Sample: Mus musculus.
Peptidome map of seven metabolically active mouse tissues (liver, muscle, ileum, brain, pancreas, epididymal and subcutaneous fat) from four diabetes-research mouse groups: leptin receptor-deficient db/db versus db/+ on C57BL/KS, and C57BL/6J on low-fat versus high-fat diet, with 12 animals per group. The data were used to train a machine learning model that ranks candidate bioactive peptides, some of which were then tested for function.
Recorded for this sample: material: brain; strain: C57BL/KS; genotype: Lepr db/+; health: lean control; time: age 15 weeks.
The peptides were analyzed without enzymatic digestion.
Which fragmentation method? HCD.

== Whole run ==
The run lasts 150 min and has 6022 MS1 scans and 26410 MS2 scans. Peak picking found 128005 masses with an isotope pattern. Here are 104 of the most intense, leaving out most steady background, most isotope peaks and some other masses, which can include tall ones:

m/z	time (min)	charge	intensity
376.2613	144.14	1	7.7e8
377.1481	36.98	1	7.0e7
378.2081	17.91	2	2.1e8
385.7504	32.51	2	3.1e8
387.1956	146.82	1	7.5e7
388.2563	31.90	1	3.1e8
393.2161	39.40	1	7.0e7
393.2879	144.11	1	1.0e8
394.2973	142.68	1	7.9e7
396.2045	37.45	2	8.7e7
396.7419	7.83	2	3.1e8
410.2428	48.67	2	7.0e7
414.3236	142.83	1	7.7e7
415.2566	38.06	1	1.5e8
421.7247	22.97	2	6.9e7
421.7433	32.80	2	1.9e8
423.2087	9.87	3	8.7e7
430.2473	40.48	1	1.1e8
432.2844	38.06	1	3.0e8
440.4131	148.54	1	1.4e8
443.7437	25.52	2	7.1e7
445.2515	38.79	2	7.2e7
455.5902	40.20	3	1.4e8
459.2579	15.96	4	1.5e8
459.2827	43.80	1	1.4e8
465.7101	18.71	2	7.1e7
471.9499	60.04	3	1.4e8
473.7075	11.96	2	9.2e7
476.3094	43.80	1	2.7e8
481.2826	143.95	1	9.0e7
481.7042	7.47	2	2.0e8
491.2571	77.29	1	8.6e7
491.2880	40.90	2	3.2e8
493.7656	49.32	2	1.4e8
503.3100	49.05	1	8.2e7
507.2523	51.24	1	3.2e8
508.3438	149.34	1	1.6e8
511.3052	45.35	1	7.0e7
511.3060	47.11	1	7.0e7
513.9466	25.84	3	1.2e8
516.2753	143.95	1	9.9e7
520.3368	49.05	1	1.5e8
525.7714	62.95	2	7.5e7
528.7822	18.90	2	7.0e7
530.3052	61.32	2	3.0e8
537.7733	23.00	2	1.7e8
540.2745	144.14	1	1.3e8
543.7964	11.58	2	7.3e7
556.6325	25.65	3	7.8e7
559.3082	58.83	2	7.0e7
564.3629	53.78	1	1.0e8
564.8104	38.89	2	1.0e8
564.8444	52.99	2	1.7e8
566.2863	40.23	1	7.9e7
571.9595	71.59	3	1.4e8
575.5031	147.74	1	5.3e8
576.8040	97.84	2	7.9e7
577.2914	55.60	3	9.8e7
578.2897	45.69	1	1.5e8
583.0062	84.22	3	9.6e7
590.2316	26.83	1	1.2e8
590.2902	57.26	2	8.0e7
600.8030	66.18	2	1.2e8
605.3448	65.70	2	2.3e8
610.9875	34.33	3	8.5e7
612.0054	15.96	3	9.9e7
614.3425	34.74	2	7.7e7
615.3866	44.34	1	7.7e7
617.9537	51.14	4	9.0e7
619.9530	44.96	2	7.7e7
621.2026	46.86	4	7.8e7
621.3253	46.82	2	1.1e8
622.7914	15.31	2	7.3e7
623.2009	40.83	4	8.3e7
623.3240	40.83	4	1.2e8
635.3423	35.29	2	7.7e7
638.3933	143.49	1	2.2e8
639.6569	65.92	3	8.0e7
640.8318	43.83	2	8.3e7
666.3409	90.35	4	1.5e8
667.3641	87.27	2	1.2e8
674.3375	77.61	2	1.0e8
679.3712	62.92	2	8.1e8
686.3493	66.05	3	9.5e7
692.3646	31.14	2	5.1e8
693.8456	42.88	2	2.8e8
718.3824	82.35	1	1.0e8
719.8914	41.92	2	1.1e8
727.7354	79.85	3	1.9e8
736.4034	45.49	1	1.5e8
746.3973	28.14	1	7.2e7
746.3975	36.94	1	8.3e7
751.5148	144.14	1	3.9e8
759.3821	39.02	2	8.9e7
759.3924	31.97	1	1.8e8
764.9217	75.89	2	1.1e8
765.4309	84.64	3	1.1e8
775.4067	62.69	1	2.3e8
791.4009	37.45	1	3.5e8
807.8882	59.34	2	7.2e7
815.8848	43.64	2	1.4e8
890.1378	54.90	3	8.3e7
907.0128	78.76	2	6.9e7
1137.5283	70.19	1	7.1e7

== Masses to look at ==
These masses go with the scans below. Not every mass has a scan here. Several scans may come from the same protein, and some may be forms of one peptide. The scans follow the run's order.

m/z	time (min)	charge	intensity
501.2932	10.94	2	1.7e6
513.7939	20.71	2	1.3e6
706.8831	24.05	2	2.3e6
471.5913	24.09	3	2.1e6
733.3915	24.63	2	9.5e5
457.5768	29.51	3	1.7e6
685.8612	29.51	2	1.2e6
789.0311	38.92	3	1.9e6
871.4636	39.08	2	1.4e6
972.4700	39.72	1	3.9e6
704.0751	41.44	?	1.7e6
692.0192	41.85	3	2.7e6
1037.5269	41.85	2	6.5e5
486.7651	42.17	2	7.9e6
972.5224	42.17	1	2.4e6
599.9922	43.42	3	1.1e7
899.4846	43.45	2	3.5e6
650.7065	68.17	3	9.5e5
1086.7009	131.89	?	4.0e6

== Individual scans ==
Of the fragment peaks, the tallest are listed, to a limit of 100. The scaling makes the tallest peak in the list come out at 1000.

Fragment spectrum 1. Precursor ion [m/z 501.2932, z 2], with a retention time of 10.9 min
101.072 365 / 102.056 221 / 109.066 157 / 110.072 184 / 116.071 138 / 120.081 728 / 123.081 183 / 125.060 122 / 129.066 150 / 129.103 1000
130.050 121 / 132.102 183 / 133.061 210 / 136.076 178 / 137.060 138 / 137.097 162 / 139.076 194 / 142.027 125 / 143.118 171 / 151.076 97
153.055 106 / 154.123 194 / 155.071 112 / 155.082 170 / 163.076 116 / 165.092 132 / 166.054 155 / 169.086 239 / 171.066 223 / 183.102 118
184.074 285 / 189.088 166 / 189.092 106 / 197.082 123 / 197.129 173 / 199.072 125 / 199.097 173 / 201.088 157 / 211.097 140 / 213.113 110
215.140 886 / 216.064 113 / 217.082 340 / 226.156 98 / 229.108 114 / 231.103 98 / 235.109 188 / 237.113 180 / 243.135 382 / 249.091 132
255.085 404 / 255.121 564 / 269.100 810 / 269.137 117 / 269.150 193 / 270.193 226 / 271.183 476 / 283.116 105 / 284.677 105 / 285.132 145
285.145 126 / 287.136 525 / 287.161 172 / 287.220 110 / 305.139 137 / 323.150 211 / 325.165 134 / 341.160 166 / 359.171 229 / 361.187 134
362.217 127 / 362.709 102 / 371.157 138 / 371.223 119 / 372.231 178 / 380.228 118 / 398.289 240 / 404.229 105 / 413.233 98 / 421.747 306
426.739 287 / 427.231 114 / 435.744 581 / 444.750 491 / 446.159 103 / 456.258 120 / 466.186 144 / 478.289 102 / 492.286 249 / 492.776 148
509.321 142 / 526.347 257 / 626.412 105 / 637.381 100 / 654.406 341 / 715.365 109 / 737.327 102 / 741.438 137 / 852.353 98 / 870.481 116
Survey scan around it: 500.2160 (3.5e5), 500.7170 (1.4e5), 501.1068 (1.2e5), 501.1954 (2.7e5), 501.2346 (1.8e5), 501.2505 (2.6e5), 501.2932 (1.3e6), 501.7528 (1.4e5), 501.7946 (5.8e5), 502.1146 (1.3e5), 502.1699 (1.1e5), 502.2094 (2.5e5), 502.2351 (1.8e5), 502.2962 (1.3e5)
Fragment assignments: {"y1 +L": 132.102, "b2 +RL": 270.193, "b3 +K": 398.289, "b4 +Q": 526.347, "b5 +Q": 654.406, "b6 +S": 741.438, "b6^2": 371.223, "b7 +E": 870.481, "b7^2": 435.744, "y2-18": 243.135, "y6-17": 715.365, "b4-17": 509.321, "b5-17": 637.381, "b6-18^2": 362.217, "b6-17^2": 362.709, "b7-18^2": 426.739, "b7-17^2": 427.231, "a5": 626.412, "prec-18^2": 492.286, "prec-17^2": 492.776, "Imm-Q": 101.072, "Imm-E": 102.056}
Ranked matches:
  RLKQQSEL, high, 95%
Protein: LIM zinc-binding domain-containing Nebulette (Nebl, Q9DC07) (or a close relative)

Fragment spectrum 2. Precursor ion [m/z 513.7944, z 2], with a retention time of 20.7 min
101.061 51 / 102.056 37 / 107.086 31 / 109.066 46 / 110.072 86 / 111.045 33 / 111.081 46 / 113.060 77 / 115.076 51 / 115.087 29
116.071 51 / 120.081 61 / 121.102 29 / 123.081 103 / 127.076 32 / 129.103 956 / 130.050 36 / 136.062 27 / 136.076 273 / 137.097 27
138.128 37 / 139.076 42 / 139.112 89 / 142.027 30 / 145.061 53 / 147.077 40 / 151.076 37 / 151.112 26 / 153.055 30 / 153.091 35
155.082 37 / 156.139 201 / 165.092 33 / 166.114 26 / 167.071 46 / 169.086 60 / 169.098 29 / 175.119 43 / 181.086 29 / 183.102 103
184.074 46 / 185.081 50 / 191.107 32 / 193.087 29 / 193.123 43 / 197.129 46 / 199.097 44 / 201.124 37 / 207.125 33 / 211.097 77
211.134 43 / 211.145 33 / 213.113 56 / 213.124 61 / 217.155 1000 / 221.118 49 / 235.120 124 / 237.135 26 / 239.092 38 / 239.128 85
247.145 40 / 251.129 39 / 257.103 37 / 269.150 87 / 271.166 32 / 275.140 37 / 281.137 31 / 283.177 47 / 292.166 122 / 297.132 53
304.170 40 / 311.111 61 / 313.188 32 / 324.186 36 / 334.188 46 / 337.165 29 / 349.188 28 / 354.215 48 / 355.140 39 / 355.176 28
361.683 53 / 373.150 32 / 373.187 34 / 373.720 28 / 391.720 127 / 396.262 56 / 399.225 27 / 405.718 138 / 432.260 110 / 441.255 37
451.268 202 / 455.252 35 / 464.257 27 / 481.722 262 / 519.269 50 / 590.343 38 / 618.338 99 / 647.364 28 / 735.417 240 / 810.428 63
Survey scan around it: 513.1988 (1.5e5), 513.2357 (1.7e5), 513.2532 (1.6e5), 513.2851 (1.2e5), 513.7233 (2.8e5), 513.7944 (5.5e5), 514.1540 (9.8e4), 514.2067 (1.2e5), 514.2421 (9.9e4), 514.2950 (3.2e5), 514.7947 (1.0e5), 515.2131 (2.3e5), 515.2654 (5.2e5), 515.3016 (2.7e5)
Fragment assignments: {"y2 +VV": 217.155, "y3 +H": 354.215, "y4 +P": 451.268, "y7 +GVQ": 735.417, "y8^2 +K": 432.260, "b2 +YK": 292.166, "b3 +G": 349.188, "b7": 810.428, "b7^2": 405.718, "b8^2 +V": 455.252, "b2-17": 275.140, "int. PHV": 334.188, "Imm-H": 110.072, "Imm-Y": 136.076}
Ranked matches:
  YKGVQPHVV, very high, 99%
Protein: LIM zinc-binding domain-containing Nebulette (Nebl, Q9DC07)

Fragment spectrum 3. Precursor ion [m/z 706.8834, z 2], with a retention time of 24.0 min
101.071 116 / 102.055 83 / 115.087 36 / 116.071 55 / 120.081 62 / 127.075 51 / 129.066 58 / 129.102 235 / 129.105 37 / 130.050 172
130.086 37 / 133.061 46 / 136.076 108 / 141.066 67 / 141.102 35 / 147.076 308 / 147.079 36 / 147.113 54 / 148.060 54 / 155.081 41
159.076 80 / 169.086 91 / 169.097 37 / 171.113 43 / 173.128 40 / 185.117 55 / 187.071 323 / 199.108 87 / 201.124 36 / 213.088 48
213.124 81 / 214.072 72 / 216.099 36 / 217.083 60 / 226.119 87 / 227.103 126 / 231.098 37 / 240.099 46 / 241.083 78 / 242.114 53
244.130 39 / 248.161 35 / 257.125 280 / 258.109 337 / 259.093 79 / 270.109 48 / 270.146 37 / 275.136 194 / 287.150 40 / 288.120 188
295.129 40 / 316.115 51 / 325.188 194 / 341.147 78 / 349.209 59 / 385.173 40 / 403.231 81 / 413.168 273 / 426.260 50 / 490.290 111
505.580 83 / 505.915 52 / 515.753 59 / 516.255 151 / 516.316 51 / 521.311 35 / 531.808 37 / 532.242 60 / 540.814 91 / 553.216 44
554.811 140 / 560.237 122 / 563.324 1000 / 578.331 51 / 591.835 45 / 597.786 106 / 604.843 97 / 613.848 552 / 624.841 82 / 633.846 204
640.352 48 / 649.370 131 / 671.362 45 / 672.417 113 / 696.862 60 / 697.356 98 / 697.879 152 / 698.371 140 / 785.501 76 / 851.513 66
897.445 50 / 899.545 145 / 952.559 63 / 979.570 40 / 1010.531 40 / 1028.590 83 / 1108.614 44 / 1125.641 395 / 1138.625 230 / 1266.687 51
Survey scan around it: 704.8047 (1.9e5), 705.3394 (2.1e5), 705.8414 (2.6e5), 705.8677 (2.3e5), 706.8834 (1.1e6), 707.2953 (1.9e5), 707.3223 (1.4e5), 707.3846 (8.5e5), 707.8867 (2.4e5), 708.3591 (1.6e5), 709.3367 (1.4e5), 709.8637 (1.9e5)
Fragment assignments: {"y1 +Q": 147.076, "y2 +Q": 275.136, "y3 +K": 403.231, "y4 +L": 516.316, "y5 +R": 672.417, "y6 +L": 785.501, "y7 +N": 899.545, "y8 +E": 1028.590, "y9 +P": 1125.641, "y9^2": 563.324, "y10^2 +T": 613.848, "y11^2 +D": 671.362, "b2 +AD": 187.071, "b3 +T": 288.120, "b4 +P": 385.173, "b8": 897.445, "b9 +L": 1010.531, "b10 +K": 1138.625, "b11 +Q": 1266.687, "b11^2": 633.846, "y1-18": 129.066, "y1-17": 130.050, "y2-18": 257.125, "y2-17": 258.109, "y9-17": 1108.614, "y9-17^2": 554.811, "y10-18^2": 604.843, "b3-18": 270.109, "b11-18^2": 624.841, "a2": 159.076, "prec-18^2": 697.879, "prec-17^2": 698.371, "int. TP-28": 171.113, "int. TP": 199.108, "int. DT": 217.083, "int. PE": 227.103, "int. PEN": 341.147, "Imm-Q": 101.071, "Imm-E": 102.055}
Ranked matches:
  ADTPENLRLKQQ, very high, 99%
Protein: LIM zinc-binding domain-containing Nebulette (Nebl, Q9DC07) (or a close relative)

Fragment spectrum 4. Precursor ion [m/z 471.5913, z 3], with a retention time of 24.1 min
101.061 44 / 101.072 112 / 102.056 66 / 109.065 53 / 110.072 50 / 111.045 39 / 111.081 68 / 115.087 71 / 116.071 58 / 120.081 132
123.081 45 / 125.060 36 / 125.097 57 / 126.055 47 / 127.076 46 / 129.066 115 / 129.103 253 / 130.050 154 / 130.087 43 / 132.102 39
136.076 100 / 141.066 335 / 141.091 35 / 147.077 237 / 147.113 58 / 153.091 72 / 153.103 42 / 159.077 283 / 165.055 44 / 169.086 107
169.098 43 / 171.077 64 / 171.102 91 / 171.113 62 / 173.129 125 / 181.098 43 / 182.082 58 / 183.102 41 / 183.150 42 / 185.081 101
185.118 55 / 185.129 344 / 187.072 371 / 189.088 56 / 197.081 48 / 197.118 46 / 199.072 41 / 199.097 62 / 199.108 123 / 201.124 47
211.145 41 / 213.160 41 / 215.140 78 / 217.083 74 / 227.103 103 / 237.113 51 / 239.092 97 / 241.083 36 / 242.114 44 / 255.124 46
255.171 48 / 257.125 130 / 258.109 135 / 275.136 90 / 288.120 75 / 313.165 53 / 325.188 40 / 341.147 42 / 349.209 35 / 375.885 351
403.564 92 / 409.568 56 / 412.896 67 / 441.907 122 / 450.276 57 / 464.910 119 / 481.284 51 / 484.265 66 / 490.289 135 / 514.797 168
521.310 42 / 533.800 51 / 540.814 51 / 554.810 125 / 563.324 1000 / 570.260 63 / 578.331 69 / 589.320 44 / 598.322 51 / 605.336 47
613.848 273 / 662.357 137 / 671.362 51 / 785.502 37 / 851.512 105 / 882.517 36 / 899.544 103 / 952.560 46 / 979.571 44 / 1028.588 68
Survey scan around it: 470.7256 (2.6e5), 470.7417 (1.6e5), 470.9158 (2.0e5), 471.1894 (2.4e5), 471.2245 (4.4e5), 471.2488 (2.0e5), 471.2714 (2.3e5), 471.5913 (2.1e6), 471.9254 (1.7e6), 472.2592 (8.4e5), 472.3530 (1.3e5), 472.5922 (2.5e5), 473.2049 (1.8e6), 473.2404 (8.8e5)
Same neutral mass as scan 3, at another charge and at about the same time. The peaks in common include that scan's y1, y2, y6, y7, y8, y9^2, y10^2 and y11^2.
Fragment assignments: {"y1 +Q": 147.077, "y2 +Q": 275.136, "y6": 785.502, "y7 +N": 899.544, "y7^2": 450.276, "y8 +E": 1028.588, "y8^2": 514.797, "y9^2 +P": 563.324, "y9^3": 375.885, "y10^2 +T": 613.848, "y10^3": 409.568, "y11^2 +D": 671.362, "b2 +AD": 187.072, "b3 +T": 288.120, "y1-18": 129.066, "y1-17": 130.050, "y2-18": 257.125, "y2-17": 258.109, "y7-17": 882.517, "y9-17^2": 554.810, "y10-17^2": 605.336, "y11-18^2": 662.357, "a2": 159.077, "int. PEN": 341.147, "Imm-Q": 101.072, "Imm-E": 102.056}
Ranked matches:
  ADTPENLRLKQQ, very high, 99%
Protein: LIM zinc-binding domain-containing Nebulette (Nebl, Q9DC07) (or a close relative)

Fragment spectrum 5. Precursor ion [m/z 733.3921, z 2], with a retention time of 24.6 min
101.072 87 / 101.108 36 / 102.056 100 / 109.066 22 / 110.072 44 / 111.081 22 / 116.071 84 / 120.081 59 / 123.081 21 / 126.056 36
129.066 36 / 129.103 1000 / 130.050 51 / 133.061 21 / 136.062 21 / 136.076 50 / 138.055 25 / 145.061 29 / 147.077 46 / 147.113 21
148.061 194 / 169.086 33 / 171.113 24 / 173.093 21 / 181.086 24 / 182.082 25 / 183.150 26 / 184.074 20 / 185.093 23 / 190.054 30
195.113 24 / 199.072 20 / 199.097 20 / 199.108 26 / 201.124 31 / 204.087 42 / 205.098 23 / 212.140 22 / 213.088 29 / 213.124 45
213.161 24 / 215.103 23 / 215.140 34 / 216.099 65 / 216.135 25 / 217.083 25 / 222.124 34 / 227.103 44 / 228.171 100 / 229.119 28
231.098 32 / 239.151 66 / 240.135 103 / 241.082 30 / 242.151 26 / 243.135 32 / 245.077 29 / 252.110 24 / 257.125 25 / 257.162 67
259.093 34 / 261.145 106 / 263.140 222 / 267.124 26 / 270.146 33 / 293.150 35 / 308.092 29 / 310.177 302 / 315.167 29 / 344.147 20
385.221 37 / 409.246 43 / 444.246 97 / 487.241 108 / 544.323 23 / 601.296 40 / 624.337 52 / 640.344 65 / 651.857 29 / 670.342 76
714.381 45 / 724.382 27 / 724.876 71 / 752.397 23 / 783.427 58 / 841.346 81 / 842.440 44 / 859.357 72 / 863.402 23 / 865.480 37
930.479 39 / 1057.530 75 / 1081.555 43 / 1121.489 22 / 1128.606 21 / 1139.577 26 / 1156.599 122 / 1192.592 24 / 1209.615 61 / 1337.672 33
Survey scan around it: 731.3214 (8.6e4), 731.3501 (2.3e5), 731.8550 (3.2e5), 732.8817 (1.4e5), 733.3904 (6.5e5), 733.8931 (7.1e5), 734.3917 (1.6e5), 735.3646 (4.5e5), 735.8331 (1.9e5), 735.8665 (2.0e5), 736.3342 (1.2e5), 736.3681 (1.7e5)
Fragment assignments: {"y1 +Y": 182.082, "y2 +K": 310.177, "y3 +V": 409.246, "y5 +SQ": 624.337, "y6 +Q": 752.397, "y7 +L": 865.480, "y9 +SE": 1081.555, "y10 +Q": 1209.615, "y11 +Q": 1337.672, "b2 +KQ": 257.162, "b3 +Q": 385.221, "b5 +SE": 601.296, "b6 +L": 714.381, "b7 +Q": 842.440, "b9 +SQ": 1057.530, "b10 +V": 1156.599, "y2-17": 293.150, "y10-17": 1192.592, "b2-18": 239.151, "b2-17": 240.135, "b10-17": 1139.577, "a1": 101.108, "a10": 1128.606, "prec-18^2": 724.382, "prec-17^2": 724.876, "int. SQV": 315.167, "Imm-Q": 101.072, "Imm-E": 102.056, "Imm-Y": 136.076}
Ranked matches:
  KQQSELQSQVKY, very high, 99%
Protein: LIM zinc-binding domain-containing Nebulette (Nebl, Q9DC07)

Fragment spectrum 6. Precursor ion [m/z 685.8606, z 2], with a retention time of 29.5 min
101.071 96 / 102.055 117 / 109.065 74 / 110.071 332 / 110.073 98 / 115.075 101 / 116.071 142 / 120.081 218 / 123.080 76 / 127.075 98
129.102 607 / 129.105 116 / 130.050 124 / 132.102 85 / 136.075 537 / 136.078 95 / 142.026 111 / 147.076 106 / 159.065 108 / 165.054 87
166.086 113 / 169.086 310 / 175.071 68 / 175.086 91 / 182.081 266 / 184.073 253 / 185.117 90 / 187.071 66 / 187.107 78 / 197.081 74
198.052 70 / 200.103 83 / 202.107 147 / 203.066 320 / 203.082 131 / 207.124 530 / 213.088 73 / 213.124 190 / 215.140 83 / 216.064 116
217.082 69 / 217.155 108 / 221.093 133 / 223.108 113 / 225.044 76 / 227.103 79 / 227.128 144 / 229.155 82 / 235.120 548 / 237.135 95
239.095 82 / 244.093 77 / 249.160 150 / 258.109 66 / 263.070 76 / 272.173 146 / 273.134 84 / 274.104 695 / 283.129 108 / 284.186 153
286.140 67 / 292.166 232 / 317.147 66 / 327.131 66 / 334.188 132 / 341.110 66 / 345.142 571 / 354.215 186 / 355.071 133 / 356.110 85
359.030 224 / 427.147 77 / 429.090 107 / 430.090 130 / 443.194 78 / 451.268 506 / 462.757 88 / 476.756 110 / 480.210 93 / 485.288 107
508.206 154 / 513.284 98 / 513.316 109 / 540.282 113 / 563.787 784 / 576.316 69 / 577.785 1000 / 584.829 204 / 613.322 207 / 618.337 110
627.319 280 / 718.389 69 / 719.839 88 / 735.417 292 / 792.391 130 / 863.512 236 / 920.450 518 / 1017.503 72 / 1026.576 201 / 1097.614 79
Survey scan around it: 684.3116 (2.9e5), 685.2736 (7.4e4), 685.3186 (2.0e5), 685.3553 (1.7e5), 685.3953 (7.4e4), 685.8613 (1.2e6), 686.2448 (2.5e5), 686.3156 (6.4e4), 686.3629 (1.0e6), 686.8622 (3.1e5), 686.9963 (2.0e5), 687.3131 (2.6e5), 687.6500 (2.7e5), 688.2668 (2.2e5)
Against scan 2, this peptide measures about 344.13 Da heavier. The peaks in common include scan 2's y2, y3, y4 and y7. Shifted by that mass, divided by the ion's charge: scan 2's b7^2 to 577.785 (b11^2 here), b8^2 to 627.319 (b12^2 here).
Fragment assignments: {"y2 +VV": 217.155, "y3 +H": 354.215, "y4 +P": 451.268, "y7 +GVQ": 735.417, "y8 +K": 863.512, "y9 +Y": 1026.576, "y10 +A": 1097.614, "y11^2 +A": 584.829, "b2 +SD": 203.066, "b3 +A": 274.104, "b4 +A": 345.142, "b5 +Y": 508.206, "b8 +KGV": 792.391, "b9 +Q": 920.450, "b10 +P": 1017.503, "b11^2 +H": 577.785, "b12^2 +V": 627.319, "y7-17": 718.389, "y11-17^2": 576.316, "b4-18": 327.131, "a2": 175.071, "a4": 317.147, "a5": 480.210, "int. DAA": 258.109, "int. PHV": 334.188, "Imm-Q": 101.071, "Imm-H": 110.071, "Imm-Y": 136.075}
Ranked matches:
  SDAAYKGVQPHVV, very high, 99%
Protein: LIM zinc-binding domain-containing Nebulette (Nebl, Q9DC07)

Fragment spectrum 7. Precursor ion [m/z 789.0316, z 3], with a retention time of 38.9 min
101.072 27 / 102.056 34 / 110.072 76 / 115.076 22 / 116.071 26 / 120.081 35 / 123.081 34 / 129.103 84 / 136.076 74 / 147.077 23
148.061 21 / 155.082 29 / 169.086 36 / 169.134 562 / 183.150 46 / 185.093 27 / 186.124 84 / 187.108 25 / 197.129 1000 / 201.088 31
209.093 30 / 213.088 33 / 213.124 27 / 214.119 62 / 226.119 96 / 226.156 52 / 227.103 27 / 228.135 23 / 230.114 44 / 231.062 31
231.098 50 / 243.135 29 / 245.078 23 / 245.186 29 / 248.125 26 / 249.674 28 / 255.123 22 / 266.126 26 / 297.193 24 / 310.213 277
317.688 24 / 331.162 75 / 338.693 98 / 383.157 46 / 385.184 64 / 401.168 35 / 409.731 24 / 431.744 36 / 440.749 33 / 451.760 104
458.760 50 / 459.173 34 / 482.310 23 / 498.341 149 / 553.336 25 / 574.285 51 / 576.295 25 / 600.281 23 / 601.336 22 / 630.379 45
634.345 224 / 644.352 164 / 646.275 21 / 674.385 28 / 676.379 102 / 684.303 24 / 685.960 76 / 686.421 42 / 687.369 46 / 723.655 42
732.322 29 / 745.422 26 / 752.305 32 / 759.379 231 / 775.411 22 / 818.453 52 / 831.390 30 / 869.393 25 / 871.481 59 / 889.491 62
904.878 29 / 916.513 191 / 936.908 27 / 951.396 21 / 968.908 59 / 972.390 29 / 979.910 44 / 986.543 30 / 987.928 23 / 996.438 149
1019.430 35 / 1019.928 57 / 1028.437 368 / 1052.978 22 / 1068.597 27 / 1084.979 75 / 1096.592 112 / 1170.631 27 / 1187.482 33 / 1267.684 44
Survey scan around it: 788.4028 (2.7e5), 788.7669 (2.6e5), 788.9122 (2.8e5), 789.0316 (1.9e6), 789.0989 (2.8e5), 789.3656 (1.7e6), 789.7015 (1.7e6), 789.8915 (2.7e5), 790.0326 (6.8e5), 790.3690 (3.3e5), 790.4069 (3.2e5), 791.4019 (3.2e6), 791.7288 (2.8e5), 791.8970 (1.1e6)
Fragment assignments: {"y2 +QT": 248.125, "y3 +H": 385.184, "y6 +GYM[Oxidation]": 752.305, "y8 +GY": 972.390, "y10 +SQ": 1187.482, "y16^2": 951.396, "y17^2 +G": 979.910, "y18^2 +P": 1028.437, "y18^3": 685.960, "y19^2 +L": 1084.979, "y19^3": 723.655, "b2 +PV": 197.129, "b3 +L": 310.213, "y1-18": 102.056, "y2-18": 230.114, "y2-17": 231.098, "y18-64^2": 996.438, "y18-18^2": 1019.430, "y18-17^2": 1019.928, "y19-64^2": 1052.978, "a2": 169.134, "int. PG": 155.082, "int. PGA": 226.119, "int. HQ": 266.126, "Imm-Q": 101.072, "Imm-H": 110.072, "Imm-Y": 136.076}
Ranked matches:
  PVLPGAYQQSHSQGYGYM[Oxidation]HQT, high, 90%
Protein: LIM zinc-binding domain-containing Nebulette (Nebl, Q9DC07)

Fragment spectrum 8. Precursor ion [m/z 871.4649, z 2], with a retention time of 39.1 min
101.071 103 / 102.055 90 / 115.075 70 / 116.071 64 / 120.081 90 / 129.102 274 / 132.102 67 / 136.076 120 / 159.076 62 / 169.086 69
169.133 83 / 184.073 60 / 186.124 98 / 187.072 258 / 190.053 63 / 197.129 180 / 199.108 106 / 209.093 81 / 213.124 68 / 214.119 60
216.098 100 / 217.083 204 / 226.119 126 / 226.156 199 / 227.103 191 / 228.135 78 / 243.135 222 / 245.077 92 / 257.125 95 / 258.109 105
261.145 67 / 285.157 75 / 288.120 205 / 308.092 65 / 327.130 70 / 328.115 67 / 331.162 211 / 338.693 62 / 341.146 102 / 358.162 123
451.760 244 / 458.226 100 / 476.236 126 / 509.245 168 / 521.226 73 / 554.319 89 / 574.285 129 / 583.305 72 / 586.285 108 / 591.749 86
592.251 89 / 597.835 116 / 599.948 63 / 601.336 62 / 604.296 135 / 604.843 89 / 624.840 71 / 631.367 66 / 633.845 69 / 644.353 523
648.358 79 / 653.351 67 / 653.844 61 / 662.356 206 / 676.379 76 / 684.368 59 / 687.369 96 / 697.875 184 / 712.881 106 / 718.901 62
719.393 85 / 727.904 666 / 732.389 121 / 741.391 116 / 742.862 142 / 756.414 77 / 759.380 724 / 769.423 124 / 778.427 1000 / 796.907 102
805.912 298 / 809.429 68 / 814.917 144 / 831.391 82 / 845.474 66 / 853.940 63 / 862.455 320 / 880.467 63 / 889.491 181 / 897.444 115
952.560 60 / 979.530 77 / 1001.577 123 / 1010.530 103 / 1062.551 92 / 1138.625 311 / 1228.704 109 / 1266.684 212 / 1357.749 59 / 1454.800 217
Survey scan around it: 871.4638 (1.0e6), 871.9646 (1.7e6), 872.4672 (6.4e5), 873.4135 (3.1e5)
Against scan 3, the neutral mass is about 329.16 Da heavier. Recurring here: scan 3's b2, b3, b8, b9, b10, b11 and b11^2. Moved by the same mass: scan 3's y1 to 476.236 (y4 here), y2 to 604.296 (y5 here), y3 to 732.389 (y6 here), y4 to 845.474 (y7 here), y5 to 1001.577 (y8 here).
Fragment assignments: {"y1 +L": 132.102, "y2 +E": 261.145, "y4 +QS": 476.236, "y5 +Q": 604.296, "y6 +K": 732.389, "y7 +L": 845.474, "y8 +R": 1001.577, "y10 +NL": 1228.704, "y11 +E": 1357.749, "y12 +P": 1454.800, "y12^2": 727.904, "y13^2 +T": 778.427, "b2 +AD": 187.072, "b3 +T": 288.120, "b8": 897.444, "b9 +L": 1010.530, "b10 +K": 1138.625, "b11 +Q": 1266.684, "b11^2": 633.845, "b12^2 +Q": 697.875, "b13^2 +S": 741.391, "b14^2 +E": 805.912, "y2-18": 243.135, "y4-18": 458.226, "y5-18": 586.285, "y12-18^2": 718.901, "y12-17^2": 719.393, "y13-18^2": 769.423, "b11-18^2": 624.840, "b14-18^2": 796.907, "a2": 159.076, "prec-18^2": 862.455, "int. TP": 199.108, "int. PE-18": 209.093, "int. QS": 216.098, "int. DT": 217.083, "int. PE": 227.103, "int. NL": 228.135, "int. QQ": 257.125, "int. PEN": 341.146, "Imm-Q": 101.071, "Imm-E": 102.055}
Ranked matches:
  ADTPENLRLKQQSEL, very high, 99%
Protein: LIM zinc-binding domain-containing Nebulette (Nebl, Q9DC07) (or a close relative)

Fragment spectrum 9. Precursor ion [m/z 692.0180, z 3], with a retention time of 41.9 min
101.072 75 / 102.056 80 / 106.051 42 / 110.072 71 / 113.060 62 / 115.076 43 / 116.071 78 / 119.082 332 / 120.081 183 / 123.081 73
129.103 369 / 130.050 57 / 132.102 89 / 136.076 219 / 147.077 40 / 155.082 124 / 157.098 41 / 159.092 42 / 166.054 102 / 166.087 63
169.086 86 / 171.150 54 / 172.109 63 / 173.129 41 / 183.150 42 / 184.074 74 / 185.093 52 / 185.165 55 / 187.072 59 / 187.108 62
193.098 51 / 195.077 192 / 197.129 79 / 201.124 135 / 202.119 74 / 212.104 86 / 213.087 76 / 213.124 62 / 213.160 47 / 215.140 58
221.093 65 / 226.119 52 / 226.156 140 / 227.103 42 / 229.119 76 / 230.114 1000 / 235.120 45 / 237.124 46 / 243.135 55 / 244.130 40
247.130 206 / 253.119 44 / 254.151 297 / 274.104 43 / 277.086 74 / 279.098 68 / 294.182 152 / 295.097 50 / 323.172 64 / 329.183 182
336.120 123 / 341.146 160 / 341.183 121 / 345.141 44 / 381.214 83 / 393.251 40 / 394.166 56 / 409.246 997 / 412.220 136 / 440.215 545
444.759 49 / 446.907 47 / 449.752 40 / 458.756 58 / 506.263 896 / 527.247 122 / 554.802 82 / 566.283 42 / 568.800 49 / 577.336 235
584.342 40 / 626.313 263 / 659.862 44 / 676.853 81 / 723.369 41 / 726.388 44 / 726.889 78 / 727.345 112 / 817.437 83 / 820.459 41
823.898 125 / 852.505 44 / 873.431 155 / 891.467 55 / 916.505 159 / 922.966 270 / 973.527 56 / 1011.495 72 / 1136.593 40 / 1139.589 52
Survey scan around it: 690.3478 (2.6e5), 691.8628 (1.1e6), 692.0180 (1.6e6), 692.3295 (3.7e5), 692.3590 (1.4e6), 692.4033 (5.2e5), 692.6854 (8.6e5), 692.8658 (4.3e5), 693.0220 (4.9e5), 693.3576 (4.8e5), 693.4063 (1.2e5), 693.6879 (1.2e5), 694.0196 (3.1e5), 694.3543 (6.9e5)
Fragment assignments: {"y1 +M[Oxidation]": 166.054, "y2 +E": 295.097, "y3 +V": 394.166, "y6 +PHV": 727.345, "y9 +GVQ": 1011.495, "y10 +K": 1139.589, "y15^2": 823.898, "y16^2 +V": 873.431, "y17^2 +V": 922.966, "b2 +TQ": 230.114, "b3 +V": 329.183, "y2-18": 277.086, "b2-18": 212.104, "b2-17": 213.087, "a2": 202.119, "int. SDA": 274.104, "int. SDAA": 345.141, "Imm-Q": 101.072, "Imm-E": 102.056, "Imm-H": 110.072, "Imm-Y": 136.076}
Ranked matches:
  TQVVSDAAYKGVQPHVVEM[Oxidation], very high, 99%
Protein: LIM zinc-binding domain-containing Nebulette (Nebl, Q9DC07)

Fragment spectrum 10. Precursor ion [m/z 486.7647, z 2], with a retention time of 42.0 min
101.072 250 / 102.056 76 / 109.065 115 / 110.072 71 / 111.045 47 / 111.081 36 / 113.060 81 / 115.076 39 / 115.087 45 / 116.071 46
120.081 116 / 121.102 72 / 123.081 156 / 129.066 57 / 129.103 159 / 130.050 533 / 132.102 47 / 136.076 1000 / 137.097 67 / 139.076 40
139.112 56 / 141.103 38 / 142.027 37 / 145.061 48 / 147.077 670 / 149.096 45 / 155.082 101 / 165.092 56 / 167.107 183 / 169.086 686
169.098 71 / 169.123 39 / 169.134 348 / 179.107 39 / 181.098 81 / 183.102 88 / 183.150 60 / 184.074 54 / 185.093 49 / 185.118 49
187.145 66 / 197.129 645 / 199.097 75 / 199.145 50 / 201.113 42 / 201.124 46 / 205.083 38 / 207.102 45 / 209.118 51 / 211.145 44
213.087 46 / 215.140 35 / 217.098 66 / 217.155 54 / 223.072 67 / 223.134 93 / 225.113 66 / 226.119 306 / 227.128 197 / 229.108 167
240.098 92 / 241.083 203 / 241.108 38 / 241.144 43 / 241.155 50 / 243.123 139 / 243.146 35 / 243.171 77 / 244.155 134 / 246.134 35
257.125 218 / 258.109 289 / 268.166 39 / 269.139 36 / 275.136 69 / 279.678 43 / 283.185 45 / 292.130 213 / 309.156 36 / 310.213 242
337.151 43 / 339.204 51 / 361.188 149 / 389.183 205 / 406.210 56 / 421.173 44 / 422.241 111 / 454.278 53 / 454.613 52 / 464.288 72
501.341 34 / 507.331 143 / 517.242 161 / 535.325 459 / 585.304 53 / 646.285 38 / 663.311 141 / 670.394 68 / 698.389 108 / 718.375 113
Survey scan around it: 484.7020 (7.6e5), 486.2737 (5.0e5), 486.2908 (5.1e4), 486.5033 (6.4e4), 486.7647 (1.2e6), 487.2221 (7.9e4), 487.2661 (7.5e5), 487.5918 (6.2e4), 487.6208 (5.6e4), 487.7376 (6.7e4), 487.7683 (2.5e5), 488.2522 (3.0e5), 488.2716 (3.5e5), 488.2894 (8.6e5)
Fragment assignments: {"y1 +Q": 147.077, "y2 +Q": 275.136, "y6": 663.311, "b2 +PV": 197.129, "b3 +L": 310.213, "b5 +PG": 464.288, "b6 +A": 535.325, "b7 +Y": 698.389, "y1-18": 129.066, "y1-17": 130.050, "y2-18": 257.125, "y2-17": 258.109, "y3-17": 421.173, "y6-17": 646.285, "a2": 169.134, "a6": 507.331, "a7": 670.394, "int. PGA": 226.119, "int. LPG": 268.166, "int. GAY": 292.130, "int. LPGA": 339.204, "int. PGAY": 389.183, "int. PGAYQ": 517.242, "Imm-Q": 101.072, "Imm-Y": 136.076}
Ranked matches:
  PVLPGAYQQ, very high, 99%
Protein: LIM zinc-binding domain-containing Nebulette (Nebl, Q9DC07)

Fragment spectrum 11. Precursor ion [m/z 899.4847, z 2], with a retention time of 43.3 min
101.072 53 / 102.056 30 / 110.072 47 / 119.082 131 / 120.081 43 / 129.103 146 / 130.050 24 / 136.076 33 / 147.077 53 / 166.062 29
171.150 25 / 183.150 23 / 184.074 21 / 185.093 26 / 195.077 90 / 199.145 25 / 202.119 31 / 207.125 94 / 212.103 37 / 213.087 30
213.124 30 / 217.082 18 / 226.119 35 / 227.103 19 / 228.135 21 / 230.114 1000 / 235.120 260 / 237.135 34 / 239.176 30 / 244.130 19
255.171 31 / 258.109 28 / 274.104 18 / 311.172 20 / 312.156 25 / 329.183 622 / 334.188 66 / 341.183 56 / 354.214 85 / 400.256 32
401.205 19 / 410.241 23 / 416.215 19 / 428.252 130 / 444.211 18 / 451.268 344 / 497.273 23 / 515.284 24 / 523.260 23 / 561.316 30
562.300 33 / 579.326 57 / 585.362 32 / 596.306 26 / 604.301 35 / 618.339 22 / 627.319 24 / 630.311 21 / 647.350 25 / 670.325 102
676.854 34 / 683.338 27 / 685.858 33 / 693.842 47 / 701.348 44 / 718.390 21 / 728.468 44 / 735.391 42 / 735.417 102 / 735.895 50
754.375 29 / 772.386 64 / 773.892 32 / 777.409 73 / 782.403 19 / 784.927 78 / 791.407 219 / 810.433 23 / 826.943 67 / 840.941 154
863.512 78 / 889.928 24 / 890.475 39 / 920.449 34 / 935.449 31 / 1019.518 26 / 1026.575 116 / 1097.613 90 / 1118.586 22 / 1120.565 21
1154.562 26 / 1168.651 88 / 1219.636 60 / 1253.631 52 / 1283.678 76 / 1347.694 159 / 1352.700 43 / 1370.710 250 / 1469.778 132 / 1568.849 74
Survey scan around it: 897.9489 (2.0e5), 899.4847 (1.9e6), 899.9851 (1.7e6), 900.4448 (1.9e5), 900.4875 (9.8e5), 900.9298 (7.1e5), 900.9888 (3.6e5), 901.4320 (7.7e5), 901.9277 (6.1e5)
Compared with scan 6, this peptide measures about 427.25 Da heavier. The peaks in common include that scan's y3, y4, y7, y8, y9 and y10. Shifted by that mass: that scan's b2 to 630.311 (b6 here), b3 to 701.348 (b7 here), b4 to 772.386 (b8 here), b5 to 935.449 (b9 here), b8 to 1219.636 (b12 here).
Fragment assignments: {"y3 +HVV": 354.214, "y4 +P": 451.268, "y5 +Q": 579.326, "y7 +GV": 735.417, "y8 +K": 863.512, "y9 +Y": 1026.575, "y10 +A": 1097.613, "y11 +A": 1168.651, "y12 +D": 1283.678, "y13 +S": 1370.710, "y13^2": 685.858, "y14 +V": 1469.778, "y14^2": 735.391, "y15 +V": 1568.849, "y15^2": 784.927, "b2 +TQ": 230.114, "b3 +V": 329.183, "b4 +V": 428.252, "b5 +S": 515.284, "b6 +D": 630.311, "b7 +A": 701.348, "b8 +A": 772.386, "b9 +Y": 935.449, "b11 +KG": 1120.565, "b12 +V": 1219.636, "b13 +Q": 1347.694, "b15^2 +PH": 791.407, "b16^2 +V": 840.941, "y2-18": 199.145, "y5-17": 562.300, "y7-17": 718.390, "y13-18": 1352.700, "y13-18^2": 676.854, "b2-18": 212.103, "b2-17": 213.087, "b3-18": 311.172, "b3-17": 312.156, "b4-18": 410.241, "b5-18": 497.273, "b7-18": 683.338, "b8-18": 754.375, "b15-18^2": 782.403, "a2": 202.119, "a4": 400.256, "prec-18^2": 890.475, "int. PH-28": 207.125, "int. QP": 226.119, "int. QV": 228.135, "int. PH": 235.120, "int. HV": 237.135, "int. DAA": 258.109, "int. SDA": 274.104, "int. PHV": 334.188, "int. VVSD": 401.205, "Imm-Q": 101.072, "Imm-H": 110.072, "Imm-Y": 136.076, "y14^2 iso1": 735.895}
Ranked matches:
  TQVVSDAAYKGVQPHVV, very high, 99%
Protein: LIM zinc-binding domain-containing Nebulette (Nebl, Q9DC07)

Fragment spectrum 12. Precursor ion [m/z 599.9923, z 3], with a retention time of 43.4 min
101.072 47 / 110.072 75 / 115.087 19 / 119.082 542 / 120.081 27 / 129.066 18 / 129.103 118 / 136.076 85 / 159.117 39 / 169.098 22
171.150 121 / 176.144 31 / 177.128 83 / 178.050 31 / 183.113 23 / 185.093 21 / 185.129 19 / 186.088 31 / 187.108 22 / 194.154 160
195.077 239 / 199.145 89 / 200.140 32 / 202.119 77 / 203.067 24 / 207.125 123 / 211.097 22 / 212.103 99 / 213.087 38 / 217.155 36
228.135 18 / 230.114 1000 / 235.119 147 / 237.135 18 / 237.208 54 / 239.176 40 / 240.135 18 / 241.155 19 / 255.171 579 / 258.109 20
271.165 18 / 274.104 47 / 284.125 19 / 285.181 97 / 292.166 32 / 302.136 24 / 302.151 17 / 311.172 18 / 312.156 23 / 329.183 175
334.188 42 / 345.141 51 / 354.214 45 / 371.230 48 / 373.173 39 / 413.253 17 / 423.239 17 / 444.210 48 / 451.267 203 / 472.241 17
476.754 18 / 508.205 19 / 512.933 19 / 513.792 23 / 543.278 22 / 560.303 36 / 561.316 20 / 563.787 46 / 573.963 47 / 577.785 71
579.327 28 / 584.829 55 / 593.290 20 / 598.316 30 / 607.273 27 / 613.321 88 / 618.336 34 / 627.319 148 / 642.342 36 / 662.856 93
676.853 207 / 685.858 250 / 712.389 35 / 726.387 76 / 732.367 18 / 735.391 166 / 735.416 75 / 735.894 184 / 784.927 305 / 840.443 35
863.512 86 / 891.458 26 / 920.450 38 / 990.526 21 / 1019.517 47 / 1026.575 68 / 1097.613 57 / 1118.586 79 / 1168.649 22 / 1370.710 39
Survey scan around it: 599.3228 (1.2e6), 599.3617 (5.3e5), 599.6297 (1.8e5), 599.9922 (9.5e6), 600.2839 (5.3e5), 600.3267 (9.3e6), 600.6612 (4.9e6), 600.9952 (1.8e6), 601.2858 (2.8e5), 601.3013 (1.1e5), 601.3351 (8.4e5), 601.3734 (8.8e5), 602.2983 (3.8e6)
Same neutral mass as scan 11, at another charge and at about the same time. Recurring here: that scan's y8, y9, y10, y11, y13, y13^2, y14^2 and y15^2.
Fragment assignments: {"y2 +VV": 217.155, "y3 +H": 354.214, "y4 +P": 451.267, "y5 +Q": 579.327, "y7 +GV": 735.416, "y8 +K": 863.512, "y9 +Y": 1026.575, "y9^2": 513.792, "y10 +A": 1097.613, "y11 +A": 1168.649, "y11^2": 584.829, "y12^2 +D": 642.342, "y13 +S": 1370.710, "y13^2": 685.858, "y14^2 +V": 735.391, "y15^2 +V": 784.927, "b2 +TQ": 230.114, "b3 +V": 329.183, "y2-18": 199.145, "y13-18^2": 676.853, "y14-18^2": 726.387, "y16-17^2": 840.443, "b2-18": 212.103, "b2-17": 213.087, "b3-18": 311.172, "b3-17": 312.156, "a2": 202.119, "int. VS-18": 169.098, "int. VS": 187.108, "int. QV-28": 200.140, "int. SD": 203.067, "int. PH-28": 207.125, "int. QV": 228.135, "int. PH": 235.119, "int. HV": 237.135, "int. DAA": 258.109, "int. SDA": 274.104, "int. VSD-18": 284.125, "int. YK": 292.166, "int. VSD": 302.136, "int. PHV": 334.188, "int. SDAA": 345.141, "int. VSDA": 373.173, "int. KGVQ": 413.253, "Imm-Q": 101.072, "Imm-H": 110.072, "Imm-Y": 136.076, "y14^2 iso1": 735.894}
Ranked matches:
  TQVVSDAAYKGVQPHVV, very high, 99%
Protein: LIM zinc-binding domain-containing Nebulette (Nebl, Q9DC07)

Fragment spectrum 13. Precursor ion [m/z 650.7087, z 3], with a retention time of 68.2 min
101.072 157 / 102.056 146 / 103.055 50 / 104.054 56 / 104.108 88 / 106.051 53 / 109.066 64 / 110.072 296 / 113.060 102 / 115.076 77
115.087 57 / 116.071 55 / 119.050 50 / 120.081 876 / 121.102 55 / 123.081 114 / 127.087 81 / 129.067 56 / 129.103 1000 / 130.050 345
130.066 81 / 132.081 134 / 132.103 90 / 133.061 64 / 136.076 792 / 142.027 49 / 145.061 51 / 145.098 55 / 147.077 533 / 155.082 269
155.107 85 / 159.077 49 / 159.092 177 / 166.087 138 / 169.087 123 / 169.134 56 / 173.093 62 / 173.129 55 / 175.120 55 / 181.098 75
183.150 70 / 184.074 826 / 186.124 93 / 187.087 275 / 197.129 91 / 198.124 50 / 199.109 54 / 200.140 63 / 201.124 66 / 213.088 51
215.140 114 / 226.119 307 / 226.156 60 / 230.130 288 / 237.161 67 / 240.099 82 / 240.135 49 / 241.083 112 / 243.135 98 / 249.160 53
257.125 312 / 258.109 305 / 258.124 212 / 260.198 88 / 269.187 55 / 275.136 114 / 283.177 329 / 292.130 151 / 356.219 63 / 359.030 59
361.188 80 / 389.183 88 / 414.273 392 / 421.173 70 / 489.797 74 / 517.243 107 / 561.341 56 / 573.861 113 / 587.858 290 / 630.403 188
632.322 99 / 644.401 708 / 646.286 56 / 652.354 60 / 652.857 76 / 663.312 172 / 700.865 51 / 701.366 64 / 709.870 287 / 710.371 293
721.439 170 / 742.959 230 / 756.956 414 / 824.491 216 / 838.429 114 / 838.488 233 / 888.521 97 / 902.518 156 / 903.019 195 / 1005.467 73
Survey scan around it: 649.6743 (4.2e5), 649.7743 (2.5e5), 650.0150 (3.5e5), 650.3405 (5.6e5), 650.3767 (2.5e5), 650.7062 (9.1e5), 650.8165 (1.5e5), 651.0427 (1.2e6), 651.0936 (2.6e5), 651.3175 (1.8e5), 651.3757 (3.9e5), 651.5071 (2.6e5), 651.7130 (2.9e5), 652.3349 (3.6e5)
Against scan 10, this peptide measures about 977.59 Da heavier. The peaks in common include scan 10's y1, y2 and y6.
Fragment assignments: {"y1 +Q": 147.077, "y2 +Q": 275.136, "y6": 663.312, "b9^2": 489.797, "b11^2 +PV": 587.858, "b12^2 +L": 644.401, "b14^2 +PG": 721.439, "b15^2 +A": 756.956, "b16^2 +Y": 838.488, "b17^2 +Q": 902.518, "y1-18": 129.067, "y1-17": 130.050, "y2-18": 257.125, "y2-17": 258.109, "y3-17": 421.173, "y6-17": 646.286, "int. PGA": 226.119, "int. GAY": 292.130, "int. PGAY": 389.183, "int. PGAYQ": 517.243, "Imm-Q": 101.072, "Imm-Y": 136.076, "b17^2 iso1": 903.019}
Ranked matches:
  DRRPGIIVAPVLPGAYQQ, high, 90%
Protein: LIM zinc-binding domain-containing Nebulette (Nebl, Q9DC07)

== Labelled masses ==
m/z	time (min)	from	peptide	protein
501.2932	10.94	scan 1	RLKQQSEL	Nebl (or a close relative)
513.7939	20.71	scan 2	YKGVQPHVV	Nebl
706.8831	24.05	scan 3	ADTPENLRLKQQ	Nebl (or a close relative)
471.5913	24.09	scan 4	ADTPENLRLKQQ	Nebl (or a close relative)
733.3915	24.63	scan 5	KQQSELQSQVKY	Nebl
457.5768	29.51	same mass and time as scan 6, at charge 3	SDAAYKGVQPHVV	Nebl
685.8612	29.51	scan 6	SDAAYKGVQPHVV	Nebl
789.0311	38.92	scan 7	PVLPGAYQQSHSQGYGYM[Oxidation]HQT	Nebl
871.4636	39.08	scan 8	ADTPENLRLKQQSEL	Nebl (or a close relative)
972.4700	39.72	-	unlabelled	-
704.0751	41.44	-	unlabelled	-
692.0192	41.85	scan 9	TQVVSDAAYKGVQPHVVEM[Oxidation]	Nebl
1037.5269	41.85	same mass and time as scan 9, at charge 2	TQVVSDAAYKGVQPHVVEM[Oxidation]	Nebl
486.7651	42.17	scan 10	PVLPGAYQQ	Nebl
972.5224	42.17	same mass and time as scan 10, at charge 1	PVLPGAYQQ	Nebl
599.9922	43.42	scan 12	TQVVSDAAYKGVQPHVV	Nebl
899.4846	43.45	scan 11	TQVVSDAAYKGVQPHVV	Nebl
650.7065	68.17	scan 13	DRRPGIIVAPVLPGAYQQ	Nebl
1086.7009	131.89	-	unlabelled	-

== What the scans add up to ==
- Scans 1, 2, 3, 4, 5, 6, 7, 8, 9, 10, 11, 12 and 13: 11 peptides of LIM zinc-binding domain-containing Nebulette (Nebl, Q9DC07). These scans cover residues 66-86 and 150-198 of its 270 residues. 3 of the peptides could also come from a close relative.